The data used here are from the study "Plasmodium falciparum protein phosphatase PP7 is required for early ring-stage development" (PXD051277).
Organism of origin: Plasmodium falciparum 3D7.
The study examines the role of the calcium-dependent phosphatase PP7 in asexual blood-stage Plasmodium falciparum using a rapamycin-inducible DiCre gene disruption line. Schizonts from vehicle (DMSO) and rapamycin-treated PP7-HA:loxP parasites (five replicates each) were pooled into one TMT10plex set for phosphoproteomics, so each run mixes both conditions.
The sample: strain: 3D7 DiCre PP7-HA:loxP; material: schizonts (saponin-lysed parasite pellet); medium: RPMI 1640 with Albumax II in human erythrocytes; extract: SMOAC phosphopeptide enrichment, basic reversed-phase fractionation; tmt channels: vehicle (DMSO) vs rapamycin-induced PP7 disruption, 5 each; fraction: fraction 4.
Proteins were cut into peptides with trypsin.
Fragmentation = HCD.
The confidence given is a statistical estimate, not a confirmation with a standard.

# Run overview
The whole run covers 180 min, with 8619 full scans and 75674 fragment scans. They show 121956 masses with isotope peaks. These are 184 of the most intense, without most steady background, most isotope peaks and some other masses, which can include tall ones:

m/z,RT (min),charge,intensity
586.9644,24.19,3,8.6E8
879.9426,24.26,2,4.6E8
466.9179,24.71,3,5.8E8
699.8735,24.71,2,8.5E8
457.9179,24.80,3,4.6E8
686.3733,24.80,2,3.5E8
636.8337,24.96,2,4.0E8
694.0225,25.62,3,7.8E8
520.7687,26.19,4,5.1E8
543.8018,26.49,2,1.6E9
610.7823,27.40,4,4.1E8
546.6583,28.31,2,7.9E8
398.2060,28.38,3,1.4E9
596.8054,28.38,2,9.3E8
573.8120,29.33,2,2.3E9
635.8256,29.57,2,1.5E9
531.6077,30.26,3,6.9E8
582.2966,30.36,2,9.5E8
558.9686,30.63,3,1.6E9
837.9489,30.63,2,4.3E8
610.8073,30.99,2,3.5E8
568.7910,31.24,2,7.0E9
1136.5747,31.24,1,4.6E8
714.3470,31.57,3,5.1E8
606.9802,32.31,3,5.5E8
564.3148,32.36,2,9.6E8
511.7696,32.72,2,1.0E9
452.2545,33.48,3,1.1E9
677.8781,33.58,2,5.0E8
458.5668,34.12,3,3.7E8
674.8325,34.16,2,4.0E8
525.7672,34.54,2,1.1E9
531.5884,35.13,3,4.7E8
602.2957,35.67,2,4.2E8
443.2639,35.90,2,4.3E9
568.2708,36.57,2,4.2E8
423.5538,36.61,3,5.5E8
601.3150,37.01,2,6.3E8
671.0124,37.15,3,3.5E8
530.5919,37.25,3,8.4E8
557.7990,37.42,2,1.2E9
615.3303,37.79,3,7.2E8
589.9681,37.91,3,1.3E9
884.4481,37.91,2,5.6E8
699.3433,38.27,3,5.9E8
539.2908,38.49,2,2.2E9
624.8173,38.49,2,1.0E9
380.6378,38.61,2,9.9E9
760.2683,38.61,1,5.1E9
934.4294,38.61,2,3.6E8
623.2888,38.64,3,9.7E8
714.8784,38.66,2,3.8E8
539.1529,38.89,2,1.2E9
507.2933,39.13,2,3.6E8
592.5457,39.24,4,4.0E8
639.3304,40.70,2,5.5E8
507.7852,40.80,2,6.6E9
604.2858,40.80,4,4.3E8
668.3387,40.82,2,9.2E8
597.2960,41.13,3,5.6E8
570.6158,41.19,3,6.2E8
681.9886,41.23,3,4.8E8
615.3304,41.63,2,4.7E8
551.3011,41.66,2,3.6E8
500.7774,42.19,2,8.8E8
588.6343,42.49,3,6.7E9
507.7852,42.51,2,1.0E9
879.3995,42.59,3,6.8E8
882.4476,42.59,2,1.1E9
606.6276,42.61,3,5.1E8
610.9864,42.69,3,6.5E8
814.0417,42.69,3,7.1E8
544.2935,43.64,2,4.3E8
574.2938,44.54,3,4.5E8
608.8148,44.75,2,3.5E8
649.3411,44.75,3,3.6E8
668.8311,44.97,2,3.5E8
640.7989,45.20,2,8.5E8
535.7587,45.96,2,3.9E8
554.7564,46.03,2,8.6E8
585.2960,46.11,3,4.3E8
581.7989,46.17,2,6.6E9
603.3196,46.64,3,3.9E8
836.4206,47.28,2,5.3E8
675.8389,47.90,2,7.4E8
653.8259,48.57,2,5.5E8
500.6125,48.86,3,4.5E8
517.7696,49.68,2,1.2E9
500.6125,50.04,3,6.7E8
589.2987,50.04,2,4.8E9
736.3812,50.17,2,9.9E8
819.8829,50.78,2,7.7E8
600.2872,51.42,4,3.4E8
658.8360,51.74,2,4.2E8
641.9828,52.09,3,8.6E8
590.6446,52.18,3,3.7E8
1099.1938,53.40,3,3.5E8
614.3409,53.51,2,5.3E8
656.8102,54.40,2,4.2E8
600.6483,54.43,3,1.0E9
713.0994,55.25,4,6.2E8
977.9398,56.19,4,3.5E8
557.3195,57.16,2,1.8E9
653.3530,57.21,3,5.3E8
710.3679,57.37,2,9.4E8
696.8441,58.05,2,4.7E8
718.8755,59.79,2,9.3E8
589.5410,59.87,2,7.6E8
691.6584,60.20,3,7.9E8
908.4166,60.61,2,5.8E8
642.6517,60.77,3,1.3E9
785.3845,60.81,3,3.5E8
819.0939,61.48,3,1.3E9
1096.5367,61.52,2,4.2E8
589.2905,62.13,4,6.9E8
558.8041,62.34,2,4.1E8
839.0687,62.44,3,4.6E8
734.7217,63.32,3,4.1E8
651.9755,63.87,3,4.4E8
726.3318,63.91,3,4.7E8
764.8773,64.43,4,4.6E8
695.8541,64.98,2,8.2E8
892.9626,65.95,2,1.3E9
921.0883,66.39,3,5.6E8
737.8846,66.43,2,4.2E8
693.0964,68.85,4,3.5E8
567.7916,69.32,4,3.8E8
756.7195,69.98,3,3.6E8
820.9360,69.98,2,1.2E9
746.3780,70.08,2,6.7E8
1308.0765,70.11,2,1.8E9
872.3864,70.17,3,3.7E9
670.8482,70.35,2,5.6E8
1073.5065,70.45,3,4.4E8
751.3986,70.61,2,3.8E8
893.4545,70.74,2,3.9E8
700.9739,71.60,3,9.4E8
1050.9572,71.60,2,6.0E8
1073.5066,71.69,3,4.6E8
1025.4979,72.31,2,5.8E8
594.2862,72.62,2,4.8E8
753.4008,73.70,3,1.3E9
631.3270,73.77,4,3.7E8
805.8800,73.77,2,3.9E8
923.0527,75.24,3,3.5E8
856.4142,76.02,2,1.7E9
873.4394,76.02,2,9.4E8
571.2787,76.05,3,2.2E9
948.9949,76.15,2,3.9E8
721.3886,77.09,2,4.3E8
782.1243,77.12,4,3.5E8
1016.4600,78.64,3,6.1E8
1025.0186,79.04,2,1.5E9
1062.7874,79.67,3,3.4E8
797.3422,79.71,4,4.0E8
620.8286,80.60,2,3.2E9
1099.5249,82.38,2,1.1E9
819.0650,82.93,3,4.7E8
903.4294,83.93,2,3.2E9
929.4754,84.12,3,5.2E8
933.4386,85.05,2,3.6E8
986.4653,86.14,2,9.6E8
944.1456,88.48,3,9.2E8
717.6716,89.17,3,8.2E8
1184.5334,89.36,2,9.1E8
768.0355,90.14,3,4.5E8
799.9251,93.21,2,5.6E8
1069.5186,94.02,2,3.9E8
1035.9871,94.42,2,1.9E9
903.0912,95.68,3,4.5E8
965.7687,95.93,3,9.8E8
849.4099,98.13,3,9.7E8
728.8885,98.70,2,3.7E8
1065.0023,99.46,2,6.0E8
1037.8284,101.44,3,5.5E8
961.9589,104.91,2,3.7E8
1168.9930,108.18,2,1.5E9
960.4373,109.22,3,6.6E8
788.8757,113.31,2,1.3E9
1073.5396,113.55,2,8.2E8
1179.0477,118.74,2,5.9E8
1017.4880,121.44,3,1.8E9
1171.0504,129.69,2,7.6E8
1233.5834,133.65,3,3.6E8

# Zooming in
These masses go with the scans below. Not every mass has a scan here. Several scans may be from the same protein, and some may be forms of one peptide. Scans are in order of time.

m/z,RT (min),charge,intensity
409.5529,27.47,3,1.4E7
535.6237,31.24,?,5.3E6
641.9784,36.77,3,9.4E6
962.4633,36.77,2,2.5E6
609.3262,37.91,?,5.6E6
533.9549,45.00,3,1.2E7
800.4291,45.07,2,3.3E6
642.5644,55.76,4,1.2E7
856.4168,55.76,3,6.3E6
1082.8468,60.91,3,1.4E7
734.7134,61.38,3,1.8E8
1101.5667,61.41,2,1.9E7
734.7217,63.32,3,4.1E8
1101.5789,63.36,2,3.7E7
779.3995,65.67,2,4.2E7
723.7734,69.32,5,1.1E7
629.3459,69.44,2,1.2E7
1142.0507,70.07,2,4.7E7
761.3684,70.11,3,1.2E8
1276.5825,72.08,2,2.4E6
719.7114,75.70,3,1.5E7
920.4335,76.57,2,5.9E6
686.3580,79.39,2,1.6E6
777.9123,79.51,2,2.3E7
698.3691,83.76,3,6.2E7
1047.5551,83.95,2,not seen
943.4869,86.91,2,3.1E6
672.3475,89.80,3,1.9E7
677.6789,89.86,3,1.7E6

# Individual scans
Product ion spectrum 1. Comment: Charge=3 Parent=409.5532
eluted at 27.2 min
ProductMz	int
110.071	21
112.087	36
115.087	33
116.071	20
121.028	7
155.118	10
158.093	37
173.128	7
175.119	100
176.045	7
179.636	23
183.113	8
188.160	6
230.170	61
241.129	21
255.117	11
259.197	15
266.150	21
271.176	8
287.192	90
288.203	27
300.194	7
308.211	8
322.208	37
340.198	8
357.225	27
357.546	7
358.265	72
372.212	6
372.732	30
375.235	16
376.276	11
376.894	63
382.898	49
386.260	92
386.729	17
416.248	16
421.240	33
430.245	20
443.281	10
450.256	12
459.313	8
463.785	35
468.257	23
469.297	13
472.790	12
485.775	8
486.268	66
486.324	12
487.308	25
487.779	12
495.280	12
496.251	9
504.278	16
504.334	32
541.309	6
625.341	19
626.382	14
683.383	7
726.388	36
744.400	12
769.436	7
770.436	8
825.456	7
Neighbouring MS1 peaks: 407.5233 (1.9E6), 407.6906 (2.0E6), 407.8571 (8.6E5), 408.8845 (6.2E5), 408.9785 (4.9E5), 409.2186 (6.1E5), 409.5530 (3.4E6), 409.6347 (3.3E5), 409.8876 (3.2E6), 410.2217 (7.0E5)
Fragment ions: 175.12 y1 +R, 288.20 y2 +L, 287.19 b1 +(+229.16)-G, 386.26 b2 +V, 487.31 b3 +T, 322.21 b4(2+) +R, 386.73 b5(2+) +E, 158.09 y1-NH3, 271.18 y2-NH3, 357.23 y3-H3PO4, 486.27 y4-H3PO4, 372.21 y6-H3PO4(2+), 469.30 b3-H2O, 626.38 b4-NH3, 421.24 b6-H3PO4(2+), 259.20 a1, 358.27 a2, 459.31 a3, 376.89 precursor-H3PO4(3+), 112.09 immonium R-NH3, 230.17 tag ion
Leading candidate: (+229.16)-GVTRES(+79.97)LR
Est. probability: 98%
From: Uncharacterized protein (PF3D7_1327300, A0A5K1K8E0)

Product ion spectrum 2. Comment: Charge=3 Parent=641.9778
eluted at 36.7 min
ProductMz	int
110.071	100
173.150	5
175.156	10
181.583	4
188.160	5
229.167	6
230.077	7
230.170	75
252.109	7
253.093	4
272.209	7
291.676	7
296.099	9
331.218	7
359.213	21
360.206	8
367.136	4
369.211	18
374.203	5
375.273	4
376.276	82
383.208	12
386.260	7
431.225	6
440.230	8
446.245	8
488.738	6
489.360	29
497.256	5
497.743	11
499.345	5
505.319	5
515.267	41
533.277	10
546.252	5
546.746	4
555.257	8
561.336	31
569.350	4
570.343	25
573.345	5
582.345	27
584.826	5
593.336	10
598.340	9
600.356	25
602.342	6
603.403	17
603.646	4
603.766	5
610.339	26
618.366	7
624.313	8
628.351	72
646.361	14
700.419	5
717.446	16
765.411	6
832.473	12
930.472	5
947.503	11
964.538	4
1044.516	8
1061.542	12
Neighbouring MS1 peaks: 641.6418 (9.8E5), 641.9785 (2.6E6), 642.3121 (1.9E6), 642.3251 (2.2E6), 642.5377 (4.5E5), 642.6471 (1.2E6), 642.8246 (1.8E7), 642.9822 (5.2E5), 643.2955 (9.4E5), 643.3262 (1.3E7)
Fragment ions: 376.28 y1 +K(+229.16), 489.36 y2 +I, 603.40 y3 +N, 717.45 y4 +N, 832.47 y5 +D, 947.50 y6 +D, 1061.54 y7 +N, 359.21 b1 +(+229.16)-E, 446.25 b2 +S, 700.42 y4-NH3, 930.47 y6-NH3, 1044.52 y7-NH3, 515.27 b3-H3PO4, 628.35 b4-H3PO4, 765.41 b5-H3PO4, 383.21 b5-H3PO4(2+), 440.23 b6-H3PO4(2+), 497.74 b7-H3PO4(2+), 555.26 b8-H3PO4(2+), 331.22 a1, 230.08 ND internal, 252.11 HN internal, 367.14 HND internal, 110.07 immonium H, 230.17 tag ion
Leading candidate: (+229.16)-ESS(+79.97)LHNDDNNIK(+229.16)
Est. probability: 98%
From: Uncharacterized protein (PF3D7_1327300, A0A5K1K8E0)

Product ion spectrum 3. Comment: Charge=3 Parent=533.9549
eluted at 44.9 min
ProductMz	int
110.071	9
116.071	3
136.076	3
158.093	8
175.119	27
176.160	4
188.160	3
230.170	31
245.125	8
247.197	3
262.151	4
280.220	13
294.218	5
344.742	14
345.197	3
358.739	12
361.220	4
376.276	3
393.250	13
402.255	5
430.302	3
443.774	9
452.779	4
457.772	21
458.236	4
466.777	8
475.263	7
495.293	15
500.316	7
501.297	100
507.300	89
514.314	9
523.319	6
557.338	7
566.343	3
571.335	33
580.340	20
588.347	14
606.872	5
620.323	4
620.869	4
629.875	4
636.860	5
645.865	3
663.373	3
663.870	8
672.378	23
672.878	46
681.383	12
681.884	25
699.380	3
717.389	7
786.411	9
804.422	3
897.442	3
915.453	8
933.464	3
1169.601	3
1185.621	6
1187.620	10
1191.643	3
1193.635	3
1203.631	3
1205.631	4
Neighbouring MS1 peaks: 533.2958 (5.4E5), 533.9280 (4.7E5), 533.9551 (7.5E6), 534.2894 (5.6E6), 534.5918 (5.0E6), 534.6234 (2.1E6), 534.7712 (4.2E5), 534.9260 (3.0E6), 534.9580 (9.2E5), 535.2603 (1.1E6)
Fragment ions: 175.12 y1 +R, 262.15 y2 +S, 361.22 y3 +V, 475.26 y4 +N, 588.35 y5 +L, 717.39 y6 +E, 294.22 b1(2+) +(+229.16)-K(+229.16), 358.74 b2(2+) +E, 620.32 b6(2+), 158.09 y1-NH3, 245.13 y2-NH3, 458.24 y4-NH3, 699.38 y6-H2O, 786.41 y7-H3PO4, 915.45 y8-H3PO4, 393.25 b3-H3PO4(2+), 457.77 b4-H3PO4(2+), 514.31 b5-H3PO4(2+), 571.34 b6-H3PO4(2+), 620.87 b7-H3PO4(2+), 501.30 precursor-H3PO4(3+), 230.17 tag ion
Leading candidate: (+229.16)-K(+229.16)ES(+79.97)ELNVSR
Est. probability: 99%
From: Uncharacterized protein (PF3D7_1327300, A0A5K1K8E0)

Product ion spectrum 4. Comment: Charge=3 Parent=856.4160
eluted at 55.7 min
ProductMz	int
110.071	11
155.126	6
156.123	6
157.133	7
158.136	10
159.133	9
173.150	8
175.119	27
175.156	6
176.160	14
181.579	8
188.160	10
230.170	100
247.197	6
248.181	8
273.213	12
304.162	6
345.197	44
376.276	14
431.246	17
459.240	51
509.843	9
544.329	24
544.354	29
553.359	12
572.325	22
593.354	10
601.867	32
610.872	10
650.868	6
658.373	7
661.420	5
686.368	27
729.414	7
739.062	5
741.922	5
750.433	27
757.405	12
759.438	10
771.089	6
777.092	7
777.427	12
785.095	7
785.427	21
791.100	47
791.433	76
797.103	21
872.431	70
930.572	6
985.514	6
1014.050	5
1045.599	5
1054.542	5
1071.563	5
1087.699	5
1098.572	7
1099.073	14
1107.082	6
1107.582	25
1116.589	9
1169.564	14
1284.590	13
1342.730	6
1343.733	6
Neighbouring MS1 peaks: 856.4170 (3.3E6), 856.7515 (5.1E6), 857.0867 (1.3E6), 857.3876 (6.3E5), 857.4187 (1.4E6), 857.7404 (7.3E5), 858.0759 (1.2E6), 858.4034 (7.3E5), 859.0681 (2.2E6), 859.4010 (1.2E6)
Fragment ions: 175.12 y1 +R, 304.16 y2 +E, 661.42 y3 +K(+229.16), 509.84 y4(2+) +K(+229.16), 345.20 b1 +(+229.16)-D, 459.24 b2 +N, 572.33 b3 +I, 686.37 b4 +N, 757.41 b5 +A, 872.43 b6 +D, 985.51 b7 +L, 1087.70 y5-H3PO4, 544.35 y5-H3PO4(2+), 601.87 y6-H3PO4(2+), 1054.54 b8-H3PO4, 1169.56 b9-H3PO4, 1284.59 b10-H3PO4, 431.25 a2, 544.33 a3, 658.37 a4, 729.41 a5, 230.17 tag ion
Leading candidate: (+229.16)-DNINADLS(+79.97)DDS(+79.97)K(+229.16)K(+229.16)ER
Est. probability: 99%
From: Uncharacterized protein (PF3D7_1327300, A0A5K1K8E0)

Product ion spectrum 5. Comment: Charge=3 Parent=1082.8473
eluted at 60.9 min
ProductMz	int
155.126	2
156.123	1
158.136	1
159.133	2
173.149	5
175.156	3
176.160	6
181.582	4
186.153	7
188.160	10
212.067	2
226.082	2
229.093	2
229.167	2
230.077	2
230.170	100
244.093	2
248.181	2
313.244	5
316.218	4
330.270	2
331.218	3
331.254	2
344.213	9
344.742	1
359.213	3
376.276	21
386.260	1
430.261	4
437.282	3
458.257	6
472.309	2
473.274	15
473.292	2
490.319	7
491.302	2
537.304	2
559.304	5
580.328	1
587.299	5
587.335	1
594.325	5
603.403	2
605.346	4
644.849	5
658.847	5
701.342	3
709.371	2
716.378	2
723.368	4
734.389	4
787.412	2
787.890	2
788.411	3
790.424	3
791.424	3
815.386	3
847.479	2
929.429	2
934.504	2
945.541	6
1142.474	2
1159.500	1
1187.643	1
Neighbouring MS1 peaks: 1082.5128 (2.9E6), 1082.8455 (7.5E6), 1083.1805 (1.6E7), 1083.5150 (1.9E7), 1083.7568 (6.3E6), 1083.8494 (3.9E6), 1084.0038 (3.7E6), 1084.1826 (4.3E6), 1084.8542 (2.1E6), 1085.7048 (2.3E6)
Fragment ions: 376.28 y1 +K(+229.16), 490.32 y2 +N, 603.40 y3 +I, 344.21 b1 +(+229.16)-N, 458.26 b2 +N, 587.30 b3 +E, 701.34 b4 +N, 815.39 b5 +N, 929.43 b6 +N, 472.31 y2-H2O, 473.29 y2-NH3, 316.22 a1, 430.26 a2, 559.30 a3, 230.17 tag ion
Leading candidate: (+229.16)-NNENNNNDNNVEK(+229.16)DS(+79.97)FNEINK(+229.16)
Est. probability: 90%
From: Uncharacterized protein (PF3D7_1327300, A0A5K1K8E0)

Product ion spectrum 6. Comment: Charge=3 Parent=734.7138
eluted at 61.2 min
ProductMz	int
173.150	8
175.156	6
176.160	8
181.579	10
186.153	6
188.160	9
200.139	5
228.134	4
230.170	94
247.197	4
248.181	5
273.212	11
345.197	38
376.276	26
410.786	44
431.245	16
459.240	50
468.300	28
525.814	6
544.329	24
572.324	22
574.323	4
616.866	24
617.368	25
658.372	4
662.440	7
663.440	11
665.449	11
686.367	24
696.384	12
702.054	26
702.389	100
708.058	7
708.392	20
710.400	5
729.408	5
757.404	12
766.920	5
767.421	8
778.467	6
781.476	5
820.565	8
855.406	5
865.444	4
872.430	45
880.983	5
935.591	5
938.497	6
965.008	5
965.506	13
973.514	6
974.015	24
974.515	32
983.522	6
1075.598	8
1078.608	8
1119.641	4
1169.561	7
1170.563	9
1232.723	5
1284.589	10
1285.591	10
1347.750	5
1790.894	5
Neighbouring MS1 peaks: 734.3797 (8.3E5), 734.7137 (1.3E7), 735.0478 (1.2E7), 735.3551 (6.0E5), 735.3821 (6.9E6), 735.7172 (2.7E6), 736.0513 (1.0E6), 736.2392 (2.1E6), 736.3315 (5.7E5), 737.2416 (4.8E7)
Compared with scan 4, this peptide measures about 365.11 Da lighter. The peaks in common include scan 4's b1, b2, b3, b4, b5 and b6.
Fragment ions: 376.28 y1 +K(+229.16), 820.57 y3 +SK(+229.16), 410.79 y3(2+), 935.59 y4 +D, 468.30 y4(2+), 525.81 y5(2+) +D, 345.20 b1 +(+229.16)-D, 459.24 b2 +N, 572.32 b3 +I, 686.37 b4 +N, 757.40 b5 +A, 872.43 b6 +D, 1119.64 y6-H3PO4, 1232.72 y7-H3PO4, 616.87 y7-H3PO4(2+), 1347.75 y8-H3PO4, 766.92 y10-H3PO4(2+), 855.41 b6-NH3, 1169.56 b9-H3PO4, 1284.59 b10-H3PO4, 431.25 a2, 544.33 a3, 658.37 a4, 729.41 a5, 702.05 precursor-H3PO4(3+), 200.14 NI-CO internal, 228.13 NI internal, 230.17 tag ion, 617.37 y7-H3PO4(2+) isotope, 767.42 y10-H3PO4(2+) isotope, 1170.56 b9-H3PO4 isotope, 1285.59 b10-H3PO4 isotope
Leading candidate: (+229.16)-DNINADLS(+79.97)DDSK(+229.16)K(+229.16)
Est. probability: 99%
From: Uncharacterized protein (PF3D7_1327300, A0A5K1K8E0)

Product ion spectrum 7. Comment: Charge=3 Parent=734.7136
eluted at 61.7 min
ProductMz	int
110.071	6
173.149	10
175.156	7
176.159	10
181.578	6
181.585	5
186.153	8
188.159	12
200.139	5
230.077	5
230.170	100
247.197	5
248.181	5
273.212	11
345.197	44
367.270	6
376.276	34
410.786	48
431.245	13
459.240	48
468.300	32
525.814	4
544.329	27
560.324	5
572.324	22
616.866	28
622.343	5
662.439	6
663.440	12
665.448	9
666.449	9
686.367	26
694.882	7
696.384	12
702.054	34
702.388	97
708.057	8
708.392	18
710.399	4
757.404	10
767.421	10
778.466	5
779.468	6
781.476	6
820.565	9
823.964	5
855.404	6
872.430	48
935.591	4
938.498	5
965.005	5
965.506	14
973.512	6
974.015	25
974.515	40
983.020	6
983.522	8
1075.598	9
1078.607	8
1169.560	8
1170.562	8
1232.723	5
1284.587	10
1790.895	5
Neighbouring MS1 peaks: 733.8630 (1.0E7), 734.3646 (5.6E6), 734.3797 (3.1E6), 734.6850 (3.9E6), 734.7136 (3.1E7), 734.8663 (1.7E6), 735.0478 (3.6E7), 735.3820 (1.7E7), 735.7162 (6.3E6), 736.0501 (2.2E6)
The same precursor as scan 6. Recurring here: that scan's b5, b6, y1, y3, y3(2+), y4, y4(2+) and y5(2+).
Fragment ions: 376.28 y1 +K(+229.16), 367.27 y2(2+) +K(+229.16), 820.57 y3 +S, 410.79 y3(2+), 935.59 y4 +D, 468.30 y4(2+), 525.81 y5(2+) +D, 345.20 b1 +(+229.16)-D, 459.24 b2 +N, 572.32 b3 +I, 686.37 b4 +N, 757.40 b5 +A, 872.43 b6 +D, 560.32 y6-H3PO4(2+), 1232.72 y7-H3PO4, 616.87 y7-H3PO4(2+), 855.40 b6-NH3, 1169.56 b9-H3PO4, 1284.59 b10-H3PO4, 431.25 a2, 544.33 a3, 702.05 precursor-H3PO4(3+), 230.17 tag ion, 1170.56 b9-H3PO4 isotope
Leading candidate: (+229.16)-DNINADLS(+79.97)DDSK(+229.16)K(+229.16)
Est. probability: 99%
From: Uncharacterized protein (PF3D7_1327300, A0A5K1K8E0)

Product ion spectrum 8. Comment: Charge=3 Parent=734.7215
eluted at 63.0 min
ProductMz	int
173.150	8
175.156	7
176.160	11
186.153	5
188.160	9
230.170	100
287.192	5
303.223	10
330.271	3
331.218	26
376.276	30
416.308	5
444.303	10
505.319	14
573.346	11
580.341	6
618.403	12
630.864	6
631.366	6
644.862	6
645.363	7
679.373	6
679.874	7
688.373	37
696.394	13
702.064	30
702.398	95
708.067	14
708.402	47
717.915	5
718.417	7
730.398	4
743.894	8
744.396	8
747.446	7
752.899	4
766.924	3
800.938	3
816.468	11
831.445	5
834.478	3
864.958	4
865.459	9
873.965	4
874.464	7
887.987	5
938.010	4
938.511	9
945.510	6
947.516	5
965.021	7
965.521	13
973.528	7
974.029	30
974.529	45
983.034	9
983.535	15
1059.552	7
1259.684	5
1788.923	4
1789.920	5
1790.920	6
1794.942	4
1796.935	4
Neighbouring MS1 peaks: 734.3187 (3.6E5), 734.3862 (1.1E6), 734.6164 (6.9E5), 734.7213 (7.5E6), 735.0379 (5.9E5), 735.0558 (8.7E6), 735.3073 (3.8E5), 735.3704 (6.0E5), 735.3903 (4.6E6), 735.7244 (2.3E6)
Fragment ions: 376.28 y1 +K(+229.16), 505.32 y2 +E, 618.40 y3 +L, 747.45 y4 +E, 331.22 b1 +(+229.16)-T, 444.30 b2 +I, 573.35 b3 +E, 688.37 b4 +D, 580.34 b6(2+) +K(+229.16)N, 644.86 b7(2+) +E, 816.47 y5-H3PO4, 945.51 y6-H3PO4, 1059.55 y7-H3PO4, 679.37 b8-H3PO4(2+), 743.89 b9-H3PO4(2+), 864.96 b11-H3PO4(2+), 303.22 a1, 416.31 a2, 702.06 precursor-H3PO4(3+), 230.17 tag ion, 645.36 b7(2+) isotope, 679.87 b8-H3PO4(2+) isotope, 744.40 b9-H3PO4(2+) isotope
Leading candidate: (+229.16)-TIEDK(+229.16)NES(+79.97)ELEK(+229.16)
Est. probability: 99%
From: Uncharacterized protein (PF3D7_1327300, A0A5K1K8E0)

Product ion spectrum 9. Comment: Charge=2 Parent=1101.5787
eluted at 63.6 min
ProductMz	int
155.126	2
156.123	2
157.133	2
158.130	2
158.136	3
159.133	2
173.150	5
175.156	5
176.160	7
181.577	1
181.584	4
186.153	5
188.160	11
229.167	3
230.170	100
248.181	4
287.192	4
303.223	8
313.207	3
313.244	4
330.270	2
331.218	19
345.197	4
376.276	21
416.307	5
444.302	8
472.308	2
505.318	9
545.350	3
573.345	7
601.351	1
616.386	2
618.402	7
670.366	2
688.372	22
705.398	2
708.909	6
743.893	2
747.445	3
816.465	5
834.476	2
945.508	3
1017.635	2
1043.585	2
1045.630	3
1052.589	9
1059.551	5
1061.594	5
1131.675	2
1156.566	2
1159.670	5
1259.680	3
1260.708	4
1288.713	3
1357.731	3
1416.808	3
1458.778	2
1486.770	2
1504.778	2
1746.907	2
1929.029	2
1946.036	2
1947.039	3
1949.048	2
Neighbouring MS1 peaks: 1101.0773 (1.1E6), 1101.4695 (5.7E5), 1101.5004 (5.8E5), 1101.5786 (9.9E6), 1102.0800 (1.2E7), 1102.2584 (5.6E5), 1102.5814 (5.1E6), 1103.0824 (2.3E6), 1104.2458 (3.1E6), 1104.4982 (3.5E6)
The same neutral mass as scan 8, at another charge. Recurring here: that scan's b1, b2, b3, b4, y1, y2, y3 and y4.
Fragment ions: 376.28 y1 +K(+229.16), 505.32 y2 +E, 618.40 y3 +L, 747.45 y4 +E, 331.22 b1 +(+229.16)-T, 444.30 b2 +I, 573.35 b3 +E, 688.37 b4 +D, 1045.63 b5 +K(+229.16), 1159.67 b6 +N, 1288.71 b7 +E, 816.47 y5-H3PO4, 945.51 y6-H3PO4, 1059.55 y7-H3PO4, 1416.81 y8-H3PO4, 708.91 y8-H3PO4(2+), 670.37 b4-H2O, 1357.73 b8-H3PO4, 1486.77 b9-H3PO4, 743.89 b9-H3PO4(2+), 303.22 a1, 416.31 a2, 545.35 a3, 1017.64 a5, 1131.68 a6, 1052.59 precursor-H3PO4(2+), 472.31 K(+229.16)N internal, 601.35 K(+229.16)NE internal, 230.17 tag ion
Leading candidate: (+229.16)-TIEDK(+229.16)NES(+79.97)ELEK(+229.16)
Est. probability: 99%
From: Uncharacterized protein (PF3D7_1327300, A0A5K1K8E0)

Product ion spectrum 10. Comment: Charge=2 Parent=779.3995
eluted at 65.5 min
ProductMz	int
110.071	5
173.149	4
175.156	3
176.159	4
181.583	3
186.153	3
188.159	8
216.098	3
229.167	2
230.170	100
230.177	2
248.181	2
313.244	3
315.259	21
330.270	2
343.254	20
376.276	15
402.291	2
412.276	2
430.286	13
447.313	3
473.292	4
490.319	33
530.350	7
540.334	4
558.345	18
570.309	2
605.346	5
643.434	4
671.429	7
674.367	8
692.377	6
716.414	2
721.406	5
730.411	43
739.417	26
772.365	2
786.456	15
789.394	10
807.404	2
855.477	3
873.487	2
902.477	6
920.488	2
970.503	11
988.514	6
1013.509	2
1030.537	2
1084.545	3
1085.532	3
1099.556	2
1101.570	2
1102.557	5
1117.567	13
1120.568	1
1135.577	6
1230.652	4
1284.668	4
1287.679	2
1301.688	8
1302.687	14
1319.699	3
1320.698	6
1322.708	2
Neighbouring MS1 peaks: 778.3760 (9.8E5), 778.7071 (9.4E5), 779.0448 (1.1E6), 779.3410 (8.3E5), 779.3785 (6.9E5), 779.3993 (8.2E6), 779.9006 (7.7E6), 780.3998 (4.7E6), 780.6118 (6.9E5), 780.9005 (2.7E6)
Fragment ions: 376.28 y1 +K(+229.16), 490.32 y2 +N, 605.35 y3 +D, 343.25 b1 +(+229.16)-I, 430.29 b2 +S, 558.35 b3 +Q, 671.43 b4 +L, 786.46 b5 +D, 473.29 y2-NH3, 674.37 y4-H3PO4, 789.39 y5-H3PO4, 902.48 y6-H3PO4, 1030.54 y7-H3PO4, 1117.57 y8-H3PO4, 412.28 b2-H2O, 540.33 b3-H2O, 855.48 b6-H3PO4, 970.50 b7-H3PO4, 1084.55 b8-H3PO4, 315.26 a1, 402.29 a2, 530.35 a3, 643.43 a4, 730.41 precursor-H3PO4(2+), 216.10 SQ internal, 230.17 tag ion
Leading candidate: (+229.16)-ISQLDS(+79.97)DNK(+229.16)
Est. probability: 99%
From: Uncharacterized protein (PF3D7_1327300, A0A5K1K8E0)

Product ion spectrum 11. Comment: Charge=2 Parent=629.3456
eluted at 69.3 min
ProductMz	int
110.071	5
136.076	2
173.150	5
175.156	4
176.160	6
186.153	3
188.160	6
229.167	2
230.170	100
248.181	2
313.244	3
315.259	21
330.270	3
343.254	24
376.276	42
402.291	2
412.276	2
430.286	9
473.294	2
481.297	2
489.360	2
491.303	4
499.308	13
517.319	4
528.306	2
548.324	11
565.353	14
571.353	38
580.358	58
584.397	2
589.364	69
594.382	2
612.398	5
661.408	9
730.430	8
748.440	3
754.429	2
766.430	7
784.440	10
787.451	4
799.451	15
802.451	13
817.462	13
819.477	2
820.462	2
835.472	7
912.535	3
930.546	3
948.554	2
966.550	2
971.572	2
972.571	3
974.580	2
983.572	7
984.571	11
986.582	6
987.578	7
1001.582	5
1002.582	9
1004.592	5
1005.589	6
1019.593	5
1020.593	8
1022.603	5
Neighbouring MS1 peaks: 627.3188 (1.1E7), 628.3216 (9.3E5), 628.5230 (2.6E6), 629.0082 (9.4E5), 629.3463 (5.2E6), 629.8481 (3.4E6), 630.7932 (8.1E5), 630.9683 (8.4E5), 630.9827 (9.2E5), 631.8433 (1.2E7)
Fragment ions: 376.28 y1 +K(+229.16), 491.30 y2 +D, 548.32 y3 +G, 661.41 y4 +L, 343.25 b1 +(+229.16)-I, 430.29 b2 +S, 473.29 y2-H2O, 730.43 y5-H3PO4, 817.46 y6-H3PO4, 412.28 b2-H2O, 499.31 b3-H3PO4, 612.40 b4-H3PO4, 784.44 b6-H3PO4, 315.26 a1, 402.29 a2, 580.36 precursor-H3PO4(2+), 230.17 tag ion
Leading candidate: (+229.16)-ISS(+79.97)LGDK(+229.16)
Est. probability: 90%
Lower-ranked matches: (+229.16)-IS(+79.97)SLGDK(+229.16) [10%]
From: Uncharacterized protein (PF3D7_1327300, A0A5K1K8E0)

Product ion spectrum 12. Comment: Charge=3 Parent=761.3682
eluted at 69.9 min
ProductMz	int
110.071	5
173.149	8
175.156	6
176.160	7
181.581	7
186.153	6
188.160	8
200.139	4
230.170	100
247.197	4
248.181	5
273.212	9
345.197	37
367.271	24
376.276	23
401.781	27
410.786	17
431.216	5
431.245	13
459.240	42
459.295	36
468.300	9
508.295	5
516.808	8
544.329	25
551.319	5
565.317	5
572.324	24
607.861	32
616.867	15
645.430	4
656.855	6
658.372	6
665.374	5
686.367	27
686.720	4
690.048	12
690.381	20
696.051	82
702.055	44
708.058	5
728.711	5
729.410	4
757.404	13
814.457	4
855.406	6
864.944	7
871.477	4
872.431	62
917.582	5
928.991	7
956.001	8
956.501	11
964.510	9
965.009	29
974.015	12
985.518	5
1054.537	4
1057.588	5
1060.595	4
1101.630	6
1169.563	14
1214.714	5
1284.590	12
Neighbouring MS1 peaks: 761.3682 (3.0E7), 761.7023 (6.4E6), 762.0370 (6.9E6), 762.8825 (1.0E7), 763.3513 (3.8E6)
Compared with scan 6, the neutral mass is about 79.96 Da heavier. The peaks in common include that scan's b1, b2, b3, b4, b5, b6 and y1.
Fragment ions: 376.28 y1 +K(+229.16), 367.27 y2(2+) +K(+229.16), 345.20 b1 +(+229.16)-D, 459.24 b2 +N, 572.32 b3 +I, 686.37 b4 +N, 757.40 b5 +A, 872.43 b6 +D, 985.52 b7 +L, 401.78 y3-H3PO4(2+), 917.58 y4-H3PO4, 459.30 y4-H3PO4(2+), 516.81 y5-H3PO4(2+), 656.86 y7-H3PO4(2+), 855.41 b6-NH3, 1054.54 b8-H3PO4, 1169.56 b9-H3PO4, 1284.59 b10-H3PO4, 431.25 a2, 544.33 a3, 658.37 a4, 729.41 a5, 728.71 precursor-H3PO4(3+), 230.17 tag ion
Leading candidate: (+229.16)-DNINADLS(+79.97)DDS(+79.97)K(+229.16)K(+229.16)
Est. probability: 99%
From: Uncharacterized protein (PF3D7_1327300, A0A5K1K8E0)

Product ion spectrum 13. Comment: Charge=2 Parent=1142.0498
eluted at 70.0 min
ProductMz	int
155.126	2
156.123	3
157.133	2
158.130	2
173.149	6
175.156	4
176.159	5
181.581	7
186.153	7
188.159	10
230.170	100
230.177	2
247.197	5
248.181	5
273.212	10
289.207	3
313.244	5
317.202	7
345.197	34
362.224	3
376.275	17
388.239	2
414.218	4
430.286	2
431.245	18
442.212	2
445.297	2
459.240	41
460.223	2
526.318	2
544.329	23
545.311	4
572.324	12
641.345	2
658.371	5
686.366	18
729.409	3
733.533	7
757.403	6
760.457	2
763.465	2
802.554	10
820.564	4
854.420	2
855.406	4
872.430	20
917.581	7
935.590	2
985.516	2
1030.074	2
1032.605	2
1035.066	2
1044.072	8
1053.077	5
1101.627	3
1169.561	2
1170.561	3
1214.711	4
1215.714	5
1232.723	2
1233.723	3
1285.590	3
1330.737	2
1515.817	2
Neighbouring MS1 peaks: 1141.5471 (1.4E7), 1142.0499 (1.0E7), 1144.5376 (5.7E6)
Fragment ions: 376.28 y1 +K(+229.16), 733.53 y2 +K(+229.16), 345.20 b1 +(+229.16)-D, 459.24 b2 +N, 572.32 b3 +I, 686.37 b4 +N, 757.40 b5 +A, 872.43 b6 +D, 985.52 b7 +L, 802.55 y3-H3PO4, 917.58 y4-H3PO4, 1032.61 y5-H3PO4, 442.21 b2-NH3, 854.42 b6-H2O, 855.41 b6-NH3, 1169.56 b9-H3PO4, 317.20 a1, 431.25 a2, 544.33 a3, 658.37 a4, 729.41 a5, 230.17 tag ion, 1170.56 b9-H3PO4 isotope
Leading candidate: (+229.16)-DNINADLS(+79.97)DDS(+79.97)K(+229.16)K(+229.16) via the M+1 peak
Est. probability: 99%
From: Uncharacterized protein (PF3D7_1327300, A0A5K1K8E0)

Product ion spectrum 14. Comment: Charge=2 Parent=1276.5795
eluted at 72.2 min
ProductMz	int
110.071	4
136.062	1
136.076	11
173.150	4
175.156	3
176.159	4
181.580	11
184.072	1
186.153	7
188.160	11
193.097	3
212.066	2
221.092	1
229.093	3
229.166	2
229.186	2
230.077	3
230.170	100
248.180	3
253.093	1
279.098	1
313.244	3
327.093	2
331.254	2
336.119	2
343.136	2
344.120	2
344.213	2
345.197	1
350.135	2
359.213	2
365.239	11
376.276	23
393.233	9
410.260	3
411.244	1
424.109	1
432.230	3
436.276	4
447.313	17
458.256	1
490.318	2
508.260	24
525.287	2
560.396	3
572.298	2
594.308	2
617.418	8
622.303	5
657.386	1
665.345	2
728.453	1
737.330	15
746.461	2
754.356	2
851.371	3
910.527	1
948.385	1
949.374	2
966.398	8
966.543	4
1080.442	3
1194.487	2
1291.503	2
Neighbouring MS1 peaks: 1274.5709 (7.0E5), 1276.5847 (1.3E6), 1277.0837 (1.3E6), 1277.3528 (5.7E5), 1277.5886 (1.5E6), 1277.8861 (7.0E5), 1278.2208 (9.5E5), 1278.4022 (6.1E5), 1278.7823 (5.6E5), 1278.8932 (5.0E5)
Fragment ions: 376.28 y1 +K(+229.16), 447.31 y2 +A, 560.40 y3 +I, 617.42 y4 +G, 746.46 y5 +E, 966.54 y7 +GY, 393.23 b1 +(+229.16)-Y, 508.26 b2 +D, 622.30 b3 +N, 737.33 b4 +D, 851.37 b5 +N, 966.40 b6 +D, 1080.44 b7 +N, 1194.49 b8 +N, 728.45 y5-H2O, 948.39 b6-H2O, 949.37 b6-NH3, 1291.50 b9-NH3, 365.24 a1, 594.31 a3, 193.10 GY-CO internal, 221.09 GY internal, 229.09 NN internal, 230.08 DN internal, 279.10 YD internal, 336.12 YDG internal, 343.14 NNN internal, 344.12 NDN internal, 350.14 GYE internal, 136.08 immonium Y, 230.17 tag ion
Leading candidate: (+229.16)-YDNDNDNNNYDGYEGIAK(+229.16)
Est. probability: 99%
From: Uncharacterized protein (PF3D7_1327300, A0A5K1K8E0)

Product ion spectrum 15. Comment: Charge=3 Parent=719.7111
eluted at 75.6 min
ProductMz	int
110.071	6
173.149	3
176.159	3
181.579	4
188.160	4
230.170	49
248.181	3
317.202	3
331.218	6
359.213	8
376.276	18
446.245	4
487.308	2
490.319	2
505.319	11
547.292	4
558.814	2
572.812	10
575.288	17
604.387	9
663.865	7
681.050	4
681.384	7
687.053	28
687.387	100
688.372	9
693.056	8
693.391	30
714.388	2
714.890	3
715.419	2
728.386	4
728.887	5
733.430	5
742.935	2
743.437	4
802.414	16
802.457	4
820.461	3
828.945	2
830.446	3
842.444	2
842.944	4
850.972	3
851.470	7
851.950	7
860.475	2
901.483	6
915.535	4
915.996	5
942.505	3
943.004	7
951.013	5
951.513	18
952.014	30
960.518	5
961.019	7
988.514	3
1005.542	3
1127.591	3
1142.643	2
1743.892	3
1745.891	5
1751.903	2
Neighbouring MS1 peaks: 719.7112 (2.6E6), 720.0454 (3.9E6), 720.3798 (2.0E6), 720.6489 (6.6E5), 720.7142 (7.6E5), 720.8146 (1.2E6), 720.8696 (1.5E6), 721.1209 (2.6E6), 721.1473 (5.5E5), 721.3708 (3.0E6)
Fragment ions: 376.28 y1 +K(+229.16), 505.32 y2 +E, 604.39 y3 +V, 733.43 y4 +E, 359.21 b1 +(+229.16)-E, 446.25 b2 +S, 575.29 b3 +E, 688.37 b4 +L, 802.41 b5 +N, 901.48 b6 +V, 988.51 b7 +S, 572.81 b8(2+) +R, 487.31 y2-H2O, 715.42 y4-H2O, 802.46 y5-H3PO4, 915.54 y6-H3PO4, 742.94 y11-H3PO4(2+), 850.97 y13-H3PO4(2+), 1127.59 b8-NH3, 663.87 b10-H3PO4(2+), 728.39 b11-H3PO4(2+), 842.44 b13-H3PO4(2+), 331.22 a1, 547.29 a3, 960.52 a7, 687.05 precursor-H3PO4(3+), 230.17 tag ion, 728.89 b11-H3PO4(2+) isotope, 743.44 y11-H3PO4(2+) isotope
Leading candidate: (+229.16)-ESELNVSRIS(+79.97)EVEK(+229.16)
Est. probability: 99%
From: Uncharacterized protein (PF3D7_1327300, A0A5K1K8E0)

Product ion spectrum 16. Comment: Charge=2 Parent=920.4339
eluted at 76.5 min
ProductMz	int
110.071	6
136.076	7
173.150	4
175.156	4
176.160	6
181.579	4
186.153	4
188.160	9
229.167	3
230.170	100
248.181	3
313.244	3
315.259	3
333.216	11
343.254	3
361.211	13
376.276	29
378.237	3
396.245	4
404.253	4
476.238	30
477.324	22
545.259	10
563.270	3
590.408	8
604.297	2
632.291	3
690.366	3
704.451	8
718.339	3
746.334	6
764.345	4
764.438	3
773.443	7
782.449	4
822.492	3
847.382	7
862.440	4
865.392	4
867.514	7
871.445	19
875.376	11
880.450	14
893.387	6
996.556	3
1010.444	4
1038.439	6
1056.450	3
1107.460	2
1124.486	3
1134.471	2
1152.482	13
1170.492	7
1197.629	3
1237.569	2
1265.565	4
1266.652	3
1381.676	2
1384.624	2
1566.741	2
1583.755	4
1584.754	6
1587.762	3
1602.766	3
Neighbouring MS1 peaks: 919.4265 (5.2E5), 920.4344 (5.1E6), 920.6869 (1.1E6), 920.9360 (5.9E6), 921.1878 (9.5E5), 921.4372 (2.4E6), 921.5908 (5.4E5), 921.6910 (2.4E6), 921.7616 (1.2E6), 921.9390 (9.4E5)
Fragment ions: 376.28 y1 +K(+229.16), 477.32 y2 +T, 590.41 y3 +I, 704.45 y4 +N, 867.51 y5 +Y, 996.56 y6 +E, 1197.63 y8 +SN, 361.21 b1 +(+229.16)-M, 476.24 b2 +D, 1266.65 y9-H3PO4, 1381.68 y10-H3PO4, 545.26 b3-H3PO4, 632.29 b4-H3PO4, 746.33 b5-H3PO4, 875.38 b6-H3PO4, 1038.44 b7-H3PO4, 1152.48 b8-H3PO4, 1265.57 b9-H3PO4, 333.22 a1, 871.45 precursor-H3PO4(2+), 136.08 immonium Y, 230.17 tag ion
Leading candidate: (+229.16)-MDS(+79.97)SNEYNITK(+229.16)
Est. probability: 60%
Lower-ranked matches: (+229.16)-MDSS(+79.97)NEYNITK(+229.16) [40%]
From: Uncharacterized protein (PF3D7_1327300, A0A5K1K8E0)

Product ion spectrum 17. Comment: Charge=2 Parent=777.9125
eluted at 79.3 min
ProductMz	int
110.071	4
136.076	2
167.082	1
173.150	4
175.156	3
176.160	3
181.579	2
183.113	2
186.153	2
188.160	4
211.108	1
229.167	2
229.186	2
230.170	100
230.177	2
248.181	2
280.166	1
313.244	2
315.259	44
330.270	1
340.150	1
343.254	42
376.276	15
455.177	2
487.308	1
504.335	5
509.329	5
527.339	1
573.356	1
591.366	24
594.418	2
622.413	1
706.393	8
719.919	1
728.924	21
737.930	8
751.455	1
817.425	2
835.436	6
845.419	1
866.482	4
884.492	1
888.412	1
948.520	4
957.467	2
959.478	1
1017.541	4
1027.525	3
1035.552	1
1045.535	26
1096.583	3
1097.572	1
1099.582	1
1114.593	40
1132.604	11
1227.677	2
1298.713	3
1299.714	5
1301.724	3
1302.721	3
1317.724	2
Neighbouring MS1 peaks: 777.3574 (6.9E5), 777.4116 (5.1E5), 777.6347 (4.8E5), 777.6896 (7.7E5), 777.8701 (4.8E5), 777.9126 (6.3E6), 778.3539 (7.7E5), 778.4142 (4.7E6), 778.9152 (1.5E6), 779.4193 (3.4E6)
Fragment ions: 376.28 y1 +K(+229.16), 504.34 y2 +Q, 591.37 y3 +S, 706.39 y4 +D, 835.44 y5 +E, 948.52 y6 +I, 343.25 b1 +(+229.16)-I, 487.31 y2-NH3, 573.36 y3-H2O, 817.43 y5-H2O, 1017.54 y7-H3PO4, 1114.59 y8-H3PO4, 509.33 b3-H3PO4, 622.41 b4-H3PO4, 751.46 b5-H3PO4, 866.48 b6-H3PO4, 315.26 a1, 728.92 precursor-H3PO4(2+), 230.17 tag ion
Leading candidate: (+229.16)-IPS(+79.97)IEDSQK(+229.16)
Est. probability: 99%
From: Uncharacterized protein (PF3D7_1327300, A0A5K1K8E0)

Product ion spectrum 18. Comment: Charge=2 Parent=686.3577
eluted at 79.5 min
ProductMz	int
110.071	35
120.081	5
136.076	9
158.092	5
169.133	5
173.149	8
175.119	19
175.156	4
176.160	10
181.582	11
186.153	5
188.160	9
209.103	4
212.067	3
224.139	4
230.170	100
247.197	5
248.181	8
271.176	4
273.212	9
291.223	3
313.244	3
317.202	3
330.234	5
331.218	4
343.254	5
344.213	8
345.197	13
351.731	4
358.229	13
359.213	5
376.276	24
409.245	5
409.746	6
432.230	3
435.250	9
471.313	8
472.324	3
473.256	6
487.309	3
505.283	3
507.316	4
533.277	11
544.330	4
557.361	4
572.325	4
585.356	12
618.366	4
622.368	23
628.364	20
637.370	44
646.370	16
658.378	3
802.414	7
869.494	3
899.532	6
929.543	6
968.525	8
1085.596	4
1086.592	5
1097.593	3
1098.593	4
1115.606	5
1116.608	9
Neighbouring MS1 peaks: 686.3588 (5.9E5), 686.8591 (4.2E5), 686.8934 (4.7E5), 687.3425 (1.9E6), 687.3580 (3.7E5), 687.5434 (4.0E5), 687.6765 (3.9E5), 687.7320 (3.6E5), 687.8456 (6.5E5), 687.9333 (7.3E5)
Fragment ions: 175.12 y1 +R, 472.32 y4 +IAI, 345.20 b1 +(+229.16)-D, 432.23 b2 +S, 533.28 b3 +T, 158.09 y1-NH3, 271.18 y2-NH3, 929.54 y9-H3PO4, 802.41 b6-H3PO4, 317.20 a1, 505.28 a3, 637.37 precursor-H3PO4(2+), 230.17 tag ion
Leading candidate: (+229.16)-DSTLS(+79.97)SIAIR
Est. probability: 85%
Lower-ranked matches: (+229.16)-DSTLSS(+79.97)IAIR [10%]
From: Uncharacterized protein (PF3D7_1327300, A0A5K1K8E0)

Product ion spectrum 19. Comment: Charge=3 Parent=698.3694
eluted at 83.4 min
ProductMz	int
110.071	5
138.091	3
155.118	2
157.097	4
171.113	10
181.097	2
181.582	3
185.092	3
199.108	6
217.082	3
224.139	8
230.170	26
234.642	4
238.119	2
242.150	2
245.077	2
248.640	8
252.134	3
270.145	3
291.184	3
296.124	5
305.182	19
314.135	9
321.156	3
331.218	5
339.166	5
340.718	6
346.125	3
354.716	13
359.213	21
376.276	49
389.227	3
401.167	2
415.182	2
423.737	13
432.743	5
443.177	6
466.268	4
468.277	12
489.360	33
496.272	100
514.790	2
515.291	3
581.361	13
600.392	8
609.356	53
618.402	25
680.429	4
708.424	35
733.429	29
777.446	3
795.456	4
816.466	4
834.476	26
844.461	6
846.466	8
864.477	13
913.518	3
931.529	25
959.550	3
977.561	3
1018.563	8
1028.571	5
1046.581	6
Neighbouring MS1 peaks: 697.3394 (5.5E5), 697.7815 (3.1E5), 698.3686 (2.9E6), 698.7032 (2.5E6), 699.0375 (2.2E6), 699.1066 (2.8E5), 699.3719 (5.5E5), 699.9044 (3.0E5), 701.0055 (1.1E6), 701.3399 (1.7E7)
Fragment ions: 376.28 y1 +K(+229.16), 489.36 y2 +L, 618.40 y3 +E, 733.43 y4 +D, 834.48 y5 +T, 931.53 y6 +P, 466.27 y6(2+), 1018.56 y7 +S, 359.21 b1 +(+229.16)-E, 496.27 b2 +H, 248.64 b2(2+), 609.36 b3 +I, 305.18 b3(2+), 708.42 b4 +V, 354.72 b4(2+), 795.46 b5 +S, 600.39 y3-H2O, 816.47 y5-H2O, 913.52 y6-H2O, 777.45 b5-H2O, 389.23 b5-H2O(2+), 864.48 b6-H3PO4, 432.74 b6-H3PO4(2+), 977.56 b7-H3PO4, 331.22 a1, 468.28 a2, 581.36 a3, 680.43 a4, 157.10 SP-CO internal, 171.11 PT-CO internal, 181.10 PT-H2O internal, 185.09 SP internal, 199.11 PT internal, 217.08 TD internal, 245.08 DE internal, 296.12 PTD-H2O internal, 314.14 PTD internal, 346.13 TDE internal, 401.17 SPTD internal, 443.18 PTDE internal, 110.07 immonium H, 230.17 tag ion
Leading candidate: (+229.16)-EHIVSS(+79.97)ISPTDELK(+229.16)
Est. probability: 70%
Lower-ranked matches: (+229.16)-EHIVS(+79.97)SISPTDELK(+229.16) [25%]
From: Uncharacterized protein (PF3D7_1327300, A0A5K1K8E0)

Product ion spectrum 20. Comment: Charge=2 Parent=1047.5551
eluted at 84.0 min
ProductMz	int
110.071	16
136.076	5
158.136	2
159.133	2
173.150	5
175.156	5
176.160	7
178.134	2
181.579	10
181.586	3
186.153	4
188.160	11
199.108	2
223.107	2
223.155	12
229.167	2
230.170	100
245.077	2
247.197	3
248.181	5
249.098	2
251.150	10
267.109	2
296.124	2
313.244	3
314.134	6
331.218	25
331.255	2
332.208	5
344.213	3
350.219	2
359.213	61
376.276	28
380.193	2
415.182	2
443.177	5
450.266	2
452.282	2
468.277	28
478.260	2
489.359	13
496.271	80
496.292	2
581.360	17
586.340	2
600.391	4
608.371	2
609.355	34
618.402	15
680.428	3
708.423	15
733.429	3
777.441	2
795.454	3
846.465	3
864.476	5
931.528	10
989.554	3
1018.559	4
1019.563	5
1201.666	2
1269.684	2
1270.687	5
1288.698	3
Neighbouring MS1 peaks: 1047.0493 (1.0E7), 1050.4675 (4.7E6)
Fragment ions: 376.28 y1 +K(+229.16), 489.36 y2 +L, 618.40 y3 +E, 733.43 y4 +D, 931.53 y6 +PT, 1018.56 y7 +S, 359.21 b1 +(+229.16)-E, 496.27 b2 +H, 609.36 b3 +I, 708.42 b4 +V, 795.45 b5 +S, 600.39 y3-H2O, 478.26 b2-H2O, 777.44 b5-H2O, 864.48 b6-H3PO4, 331.22 a1, 468.28 a2, 581.36 a3, 680.43 a4, 199.11 PT internal, 223.16 HI-CO internal, 245.08 DE internal, 251.15 HI internal, 296.12 PTD-H2O internal, 314.13 PTD internal, 350.22 HIV internal, 443.18 PTDE internal, 110.07 immonium H, 230.17 tag ion, 1019.56 y7 isotope
Leading candidate: (+229.16)-EHIVSS(+79.97)ISPTDELK(+229.16) via the M+1 peak
Est. probability: 90%
Lower-ranked matches: (+229.16)-EHIVS(+79.97)SISPTDELK(+229.16) via the M+1 peak [5%]
From: Uncharacterized protein (PF3D7_1327300, A0A5K1K8E0)

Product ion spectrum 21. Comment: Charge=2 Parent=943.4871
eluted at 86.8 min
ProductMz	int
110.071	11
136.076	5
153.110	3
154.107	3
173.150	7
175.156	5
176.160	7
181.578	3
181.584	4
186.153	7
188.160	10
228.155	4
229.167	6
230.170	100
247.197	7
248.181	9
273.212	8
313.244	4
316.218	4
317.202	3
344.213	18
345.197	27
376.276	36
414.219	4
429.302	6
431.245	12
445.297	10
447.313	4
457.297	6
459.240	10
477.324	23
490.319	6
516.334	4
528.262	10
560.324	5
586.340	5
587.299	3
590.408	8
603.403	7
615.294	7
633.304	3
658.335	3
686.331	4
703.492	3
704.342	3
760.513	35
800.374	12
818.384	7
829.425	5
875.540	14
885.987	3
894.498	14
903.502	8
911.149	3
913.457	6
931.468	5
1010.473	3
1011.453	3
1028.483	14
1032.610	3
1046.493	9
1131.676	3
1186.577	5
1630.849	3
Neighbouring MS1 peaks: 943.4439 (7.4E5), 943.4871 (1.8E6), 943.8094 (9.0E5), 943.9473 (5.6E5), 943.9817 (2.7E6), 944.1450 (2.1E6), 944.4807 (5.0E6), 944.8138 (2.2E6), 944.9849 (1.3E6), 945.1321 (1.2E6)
Fragment ions: 376.28 y1 +K(+229.16), 477.32 y2 +T, 590.41 y3 +I, 703.49 y4 +L, 760.51 y5 +G, 875.54 y6 +N(+0.98), 345.20 b1 +(+229.16)-D, 459.24 b2 +N, 528.26 b3-H2O, 615.29 b4-H3PO4, 686.33 b5-H3PO4, 800.37 b6-H3PO4, 913.46 b7-H3PO4, 1028.48 b8-H3PO4, 317.20 a1, 431.25 a2, 894.50 precursor-H3PO4(2+), 230.17 tag ion
Leading candidate: (+229.16)-DNSS(+79.97)ANLN(+0.98)GLITK(+229.16)
Est. probability: 90%
From: Uncharacterized protein (PF3D7_1327300, A0A5K1K8E0)

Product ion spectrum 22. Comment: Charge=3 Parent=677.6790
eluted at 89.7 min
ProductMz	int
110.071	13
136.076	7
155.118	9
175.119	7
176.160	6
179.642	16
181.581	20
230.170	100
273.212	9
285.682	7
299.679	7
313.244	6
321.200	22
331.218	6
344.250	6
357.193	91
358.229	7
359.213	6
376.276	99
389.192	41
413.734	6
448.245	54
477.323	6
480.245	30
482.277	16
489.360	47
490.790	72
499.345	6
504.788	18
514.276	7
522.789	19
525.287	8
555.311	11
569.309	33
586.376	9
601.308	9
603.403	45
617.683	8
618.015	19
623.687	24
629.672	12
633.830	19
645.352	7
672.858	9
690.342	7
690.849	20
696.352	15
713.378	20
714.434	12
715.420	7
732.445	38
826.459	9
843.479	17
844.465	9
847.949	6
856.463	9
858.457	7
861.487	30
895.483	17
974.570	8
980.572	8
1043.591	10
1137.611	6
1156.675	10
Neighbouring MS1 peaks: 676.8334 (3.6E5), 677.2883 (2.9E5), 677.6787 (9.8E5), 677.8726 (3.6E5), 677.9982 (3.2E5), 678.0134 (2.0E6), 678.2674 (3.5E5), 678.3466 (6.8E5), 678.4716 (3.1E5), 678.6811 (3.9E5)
Fragment ions: 376.28 y1 +K(+229.16), 489.36 y2 +L, 603.40 y3 +N, 732.45 y4 +E, 861.49 y5 +E, 974.57 y6 +I, 389.19 b4(2+), 586.38 y3-NH3, 714.43 y4-H2O, 715.42 y4-NH3, 843.48 y5-H2O, 844.47 y5-NH3, 1043.59 y7-H3PO4, 1156.68 y8-H3PO4, 713.38 b4-CH4SO, 826.46 b5-CH4SO, 480.25 b6-H3PO4(2+), 601.31 b8-H3PO4(2+), 230.17 tag ion
Leading candidate: (+229.16)-RM(+15.99)EDLS(+79.97)IEENLK(+229.16)
Est. probability: 99%
From: Uncharacterized protein (PF3D7_1327300, A0A5K1K8E0)

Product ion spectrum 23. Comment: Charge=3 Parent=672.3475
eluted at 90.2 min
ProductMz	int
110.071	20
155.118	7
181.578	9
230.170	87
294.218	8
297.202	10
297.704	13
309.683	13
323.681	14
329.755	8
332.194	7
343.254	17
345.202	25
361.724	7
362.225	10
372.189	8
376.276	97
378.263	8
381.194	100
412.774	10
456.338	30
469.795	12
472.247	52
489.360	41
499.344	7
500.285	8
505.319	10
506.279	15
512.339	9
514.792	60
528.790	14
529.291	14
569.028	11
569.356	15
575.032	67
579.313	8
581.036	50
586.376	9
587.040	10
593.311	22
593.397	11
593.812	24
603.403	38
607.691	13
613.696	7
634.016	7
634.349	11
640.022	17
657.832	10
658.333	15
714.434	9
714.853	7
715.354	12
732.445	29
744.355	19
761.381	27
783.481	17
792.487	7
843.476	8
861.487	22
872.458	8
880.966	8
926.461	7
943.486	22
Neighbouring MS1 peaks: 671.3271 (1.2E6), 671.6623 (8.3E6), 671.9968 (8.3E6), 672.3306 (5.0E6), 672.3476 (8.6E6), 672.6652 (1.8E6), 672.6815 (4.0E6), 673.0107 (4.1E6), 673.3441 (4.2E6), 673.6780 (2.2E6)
Compared with scan 22, the neutral mass is about 15.99 Da lighter. Recurring here: that scan's y1, y2, y3, y4 and y5. Shifted by that mass, divided by the ion's charge: scan 22's b4(2+) to 381.19.
Fragment ions: 376.28 y1 +K(+229.16), 489.36 y2 +L, 603.40 y3 +N, 732.45 y4 +E, 861.49 y5 +E, 323.68 b3(2+) +(+229.16)-RME, 761.38 b4 +D, 381.19 b4(2+), 586.38 y3-NH3, 714.43 y4-H2O, 843.48 y5-H2O, 500.29 b2-NH3, 744.36 b4-NH3, 372.19 b4-H2O(2+), 943.49 b6-H3PO4, 472.25 b6-H3PO4(2+), 528.79 b7-H3PO4(2+), 593.31 b8-H3PO4(2+), 657.83 b9-H3PO4(2+), 714.85 b10-H3PO4(2+), 230.17 tag ion, 529.29 b7-H3PO4(2+) isotope, 593.81 b8-H3PO4(2+) isotope, 658.33 b9-H3PO4(2+) isotope, 715.35 b10-H3PO4(2+) isotope
Leading candidate: (+229.16)-RMEDLS(+79.97)IEENLK(+229.16)
Est. probability: 99%
From: Uncharacterized protein (PF3D7_1327300, A0A5K1K8E0)

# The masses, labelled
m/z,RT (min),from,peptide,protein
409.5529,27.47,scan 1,(+229.16)-GVTRES(+79.97)LR,Uncharacterized protein (A0A5K1K8E0)
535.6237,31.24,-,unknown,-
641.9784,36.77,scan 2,(+229.16)-ESS(+79.97)LHNDDNNIK(+229.16),Uncharacterized protein (A0A5K1K8E0)
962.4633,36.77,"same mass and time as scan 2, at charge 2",(+229.16)-ESS(+79.97)LHNDDNNIK(+229.16),Uncharacterized protein (A0A5K1K8E0)
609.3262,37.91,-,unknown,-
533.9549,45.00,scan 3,(+229.16)-K(+229.16)ES(+79.97)ELNVSR,Uncharacterized protein (A0A5K1K8E0)
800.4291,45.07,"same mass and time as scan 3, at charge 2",(+229.16)-K(+229.16)ES(+79.97)ELNVSR,Uncharacterized protein (A0A5K1K8E0)
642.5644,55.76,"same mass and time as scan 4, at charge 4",(+229.16)-DNINADLS(+79.97)DDS(+79.97)K(+229.16)K(+229.16)ER,Uncharacterized protein (A0A5K1K8E0)
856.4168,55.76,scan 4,(+229.16)-DNINADLS(+79.97)DDS(+79.97)K(+229.16)K(+229.16)ER,Uncharacterized protein (A0A5K1K8E0)
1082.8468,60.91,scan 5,(+229.16)-NNENNNNDNNVEK(+229.16)DS(+79.97)FNEINK(+229.16),Uncharacterized protein (A0A5K1K8E0)
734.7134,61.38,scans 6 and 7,(+229.16)-DNINADLS(+79.97)DDSK(+229.16)K(+229.16),Uncharacterized protein (A0A5K1K8E0)
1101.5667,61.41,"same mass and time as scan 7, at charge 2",(+229.16)-DNINADLS(+79.97)DDSK(+229.16)K(+229.16),Uncharacterized protein (A0A5K1K8E0)
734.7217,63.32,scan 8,(+229.16)-TIEDK(+229.16)NES(+79.97)ELEK(+229.16),Uncharacterized protein (A0A5K1K8E0)
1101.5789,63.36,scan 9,(+229.16)-TIEDK(+229.16)NES(+79.97)ELEK(+229.16),Uncharacterized protein (A0A5K1K8E0)
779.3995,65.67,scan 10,(+229.16)-ISQLDS(+79.97)DNK(+229.16),Uncharacterized protein (A0A5K1K8E0)
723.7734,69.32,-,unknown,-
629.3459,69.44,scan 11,(+229.16)-ISS(+79.97)LGDK(+229.16) (site uncertain),Uncharacterized protein (A0A5K1K8E0)
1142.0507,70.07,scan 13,(+229.16)-DNINADLS(+79.97)DDS(+79.97)K(+229.16)K(+229.16) via the M+1 peak,Uncharacterized protein (A0A5K1K8E0)
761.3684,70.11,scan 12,(+229.16)-DNINADLS(+79.97)DDS(+79.97)K(+229.16)K(+229.16),Uncharacterized protein (A0A5K1K8E0)
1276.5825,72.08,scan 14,(+229.16)-YDNDNDNNNYDGYEGIAK(+229.16),Uncharacterized protein (A0A5K1K8E0)
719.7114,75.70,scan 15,(+229.16)-ESELNVSRIS(+79.97)EVEK(+229.16),Uncharacterized protein (A0A5K1K8E0)
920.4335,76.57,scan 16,(+229.16)-MDS(+79.97)SNEYNITK(+229.16) (site uncertain),Uncharacterized protein (A0A5K1K8E0)
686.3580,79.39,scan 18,(+229.16)-DSTLS(+79.97)SIAIR (site uncertain),Uncharacterized protein (A0A5K1K8E0)
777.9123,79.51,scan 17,(+229.16)-IPS(+79.97)IEDSQK(+229.16),Uncharacterized protein (A0A5K1K8E0)
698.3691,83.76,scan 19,(+229.16)-EHIVSS(+79.97)ISPTDELK(+229.16) (site uncertain),Uncharacterized protein (A0A5K1K8E0)
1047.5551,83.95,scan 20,(+229.16)-EHIVSS(+79.97)ISPTDELK(+229.16) via the M+1 peak (site uncertain),Uncharacterized protein (A0A5K1K8E0)
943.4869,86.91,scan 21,(+229.16)-DNSS(+79.97)ANLN(+0.98)GLITK(+229.16),Uncharacterized protein (A0A5K1K8E0)
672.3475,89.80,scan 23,(+229.16)-RMEDLS(+79.97)IEENLK(+229.16),Uncharacterized protein (A0A5K1K8E0)
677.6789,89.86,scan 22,(+229.16)-RM(+15.99)EDLS(+79.97)IEENLK(+229.16),Uncharacterized protein (A0A5K1K8E0)

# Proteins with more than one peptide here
- Scans 1, 2, 3, 4, 5, 6, 7, 8, 9, 10, 11, 12, 13, 14, 15, 16, 17, 18, 19, 20, 21, 22 and 23: 17 peptides of Uncharacterized protein (PF3D7_1327300, A0A5K1K8E0). These scans cover residues 5-19, 77-112, 314-322, 409-418, 568-579, 657-677, 699-713, 1066-1077, 1305-1311, 1446-1463, 1538-1549, 1628-1635 and 1643-1653 of its 1795 residues.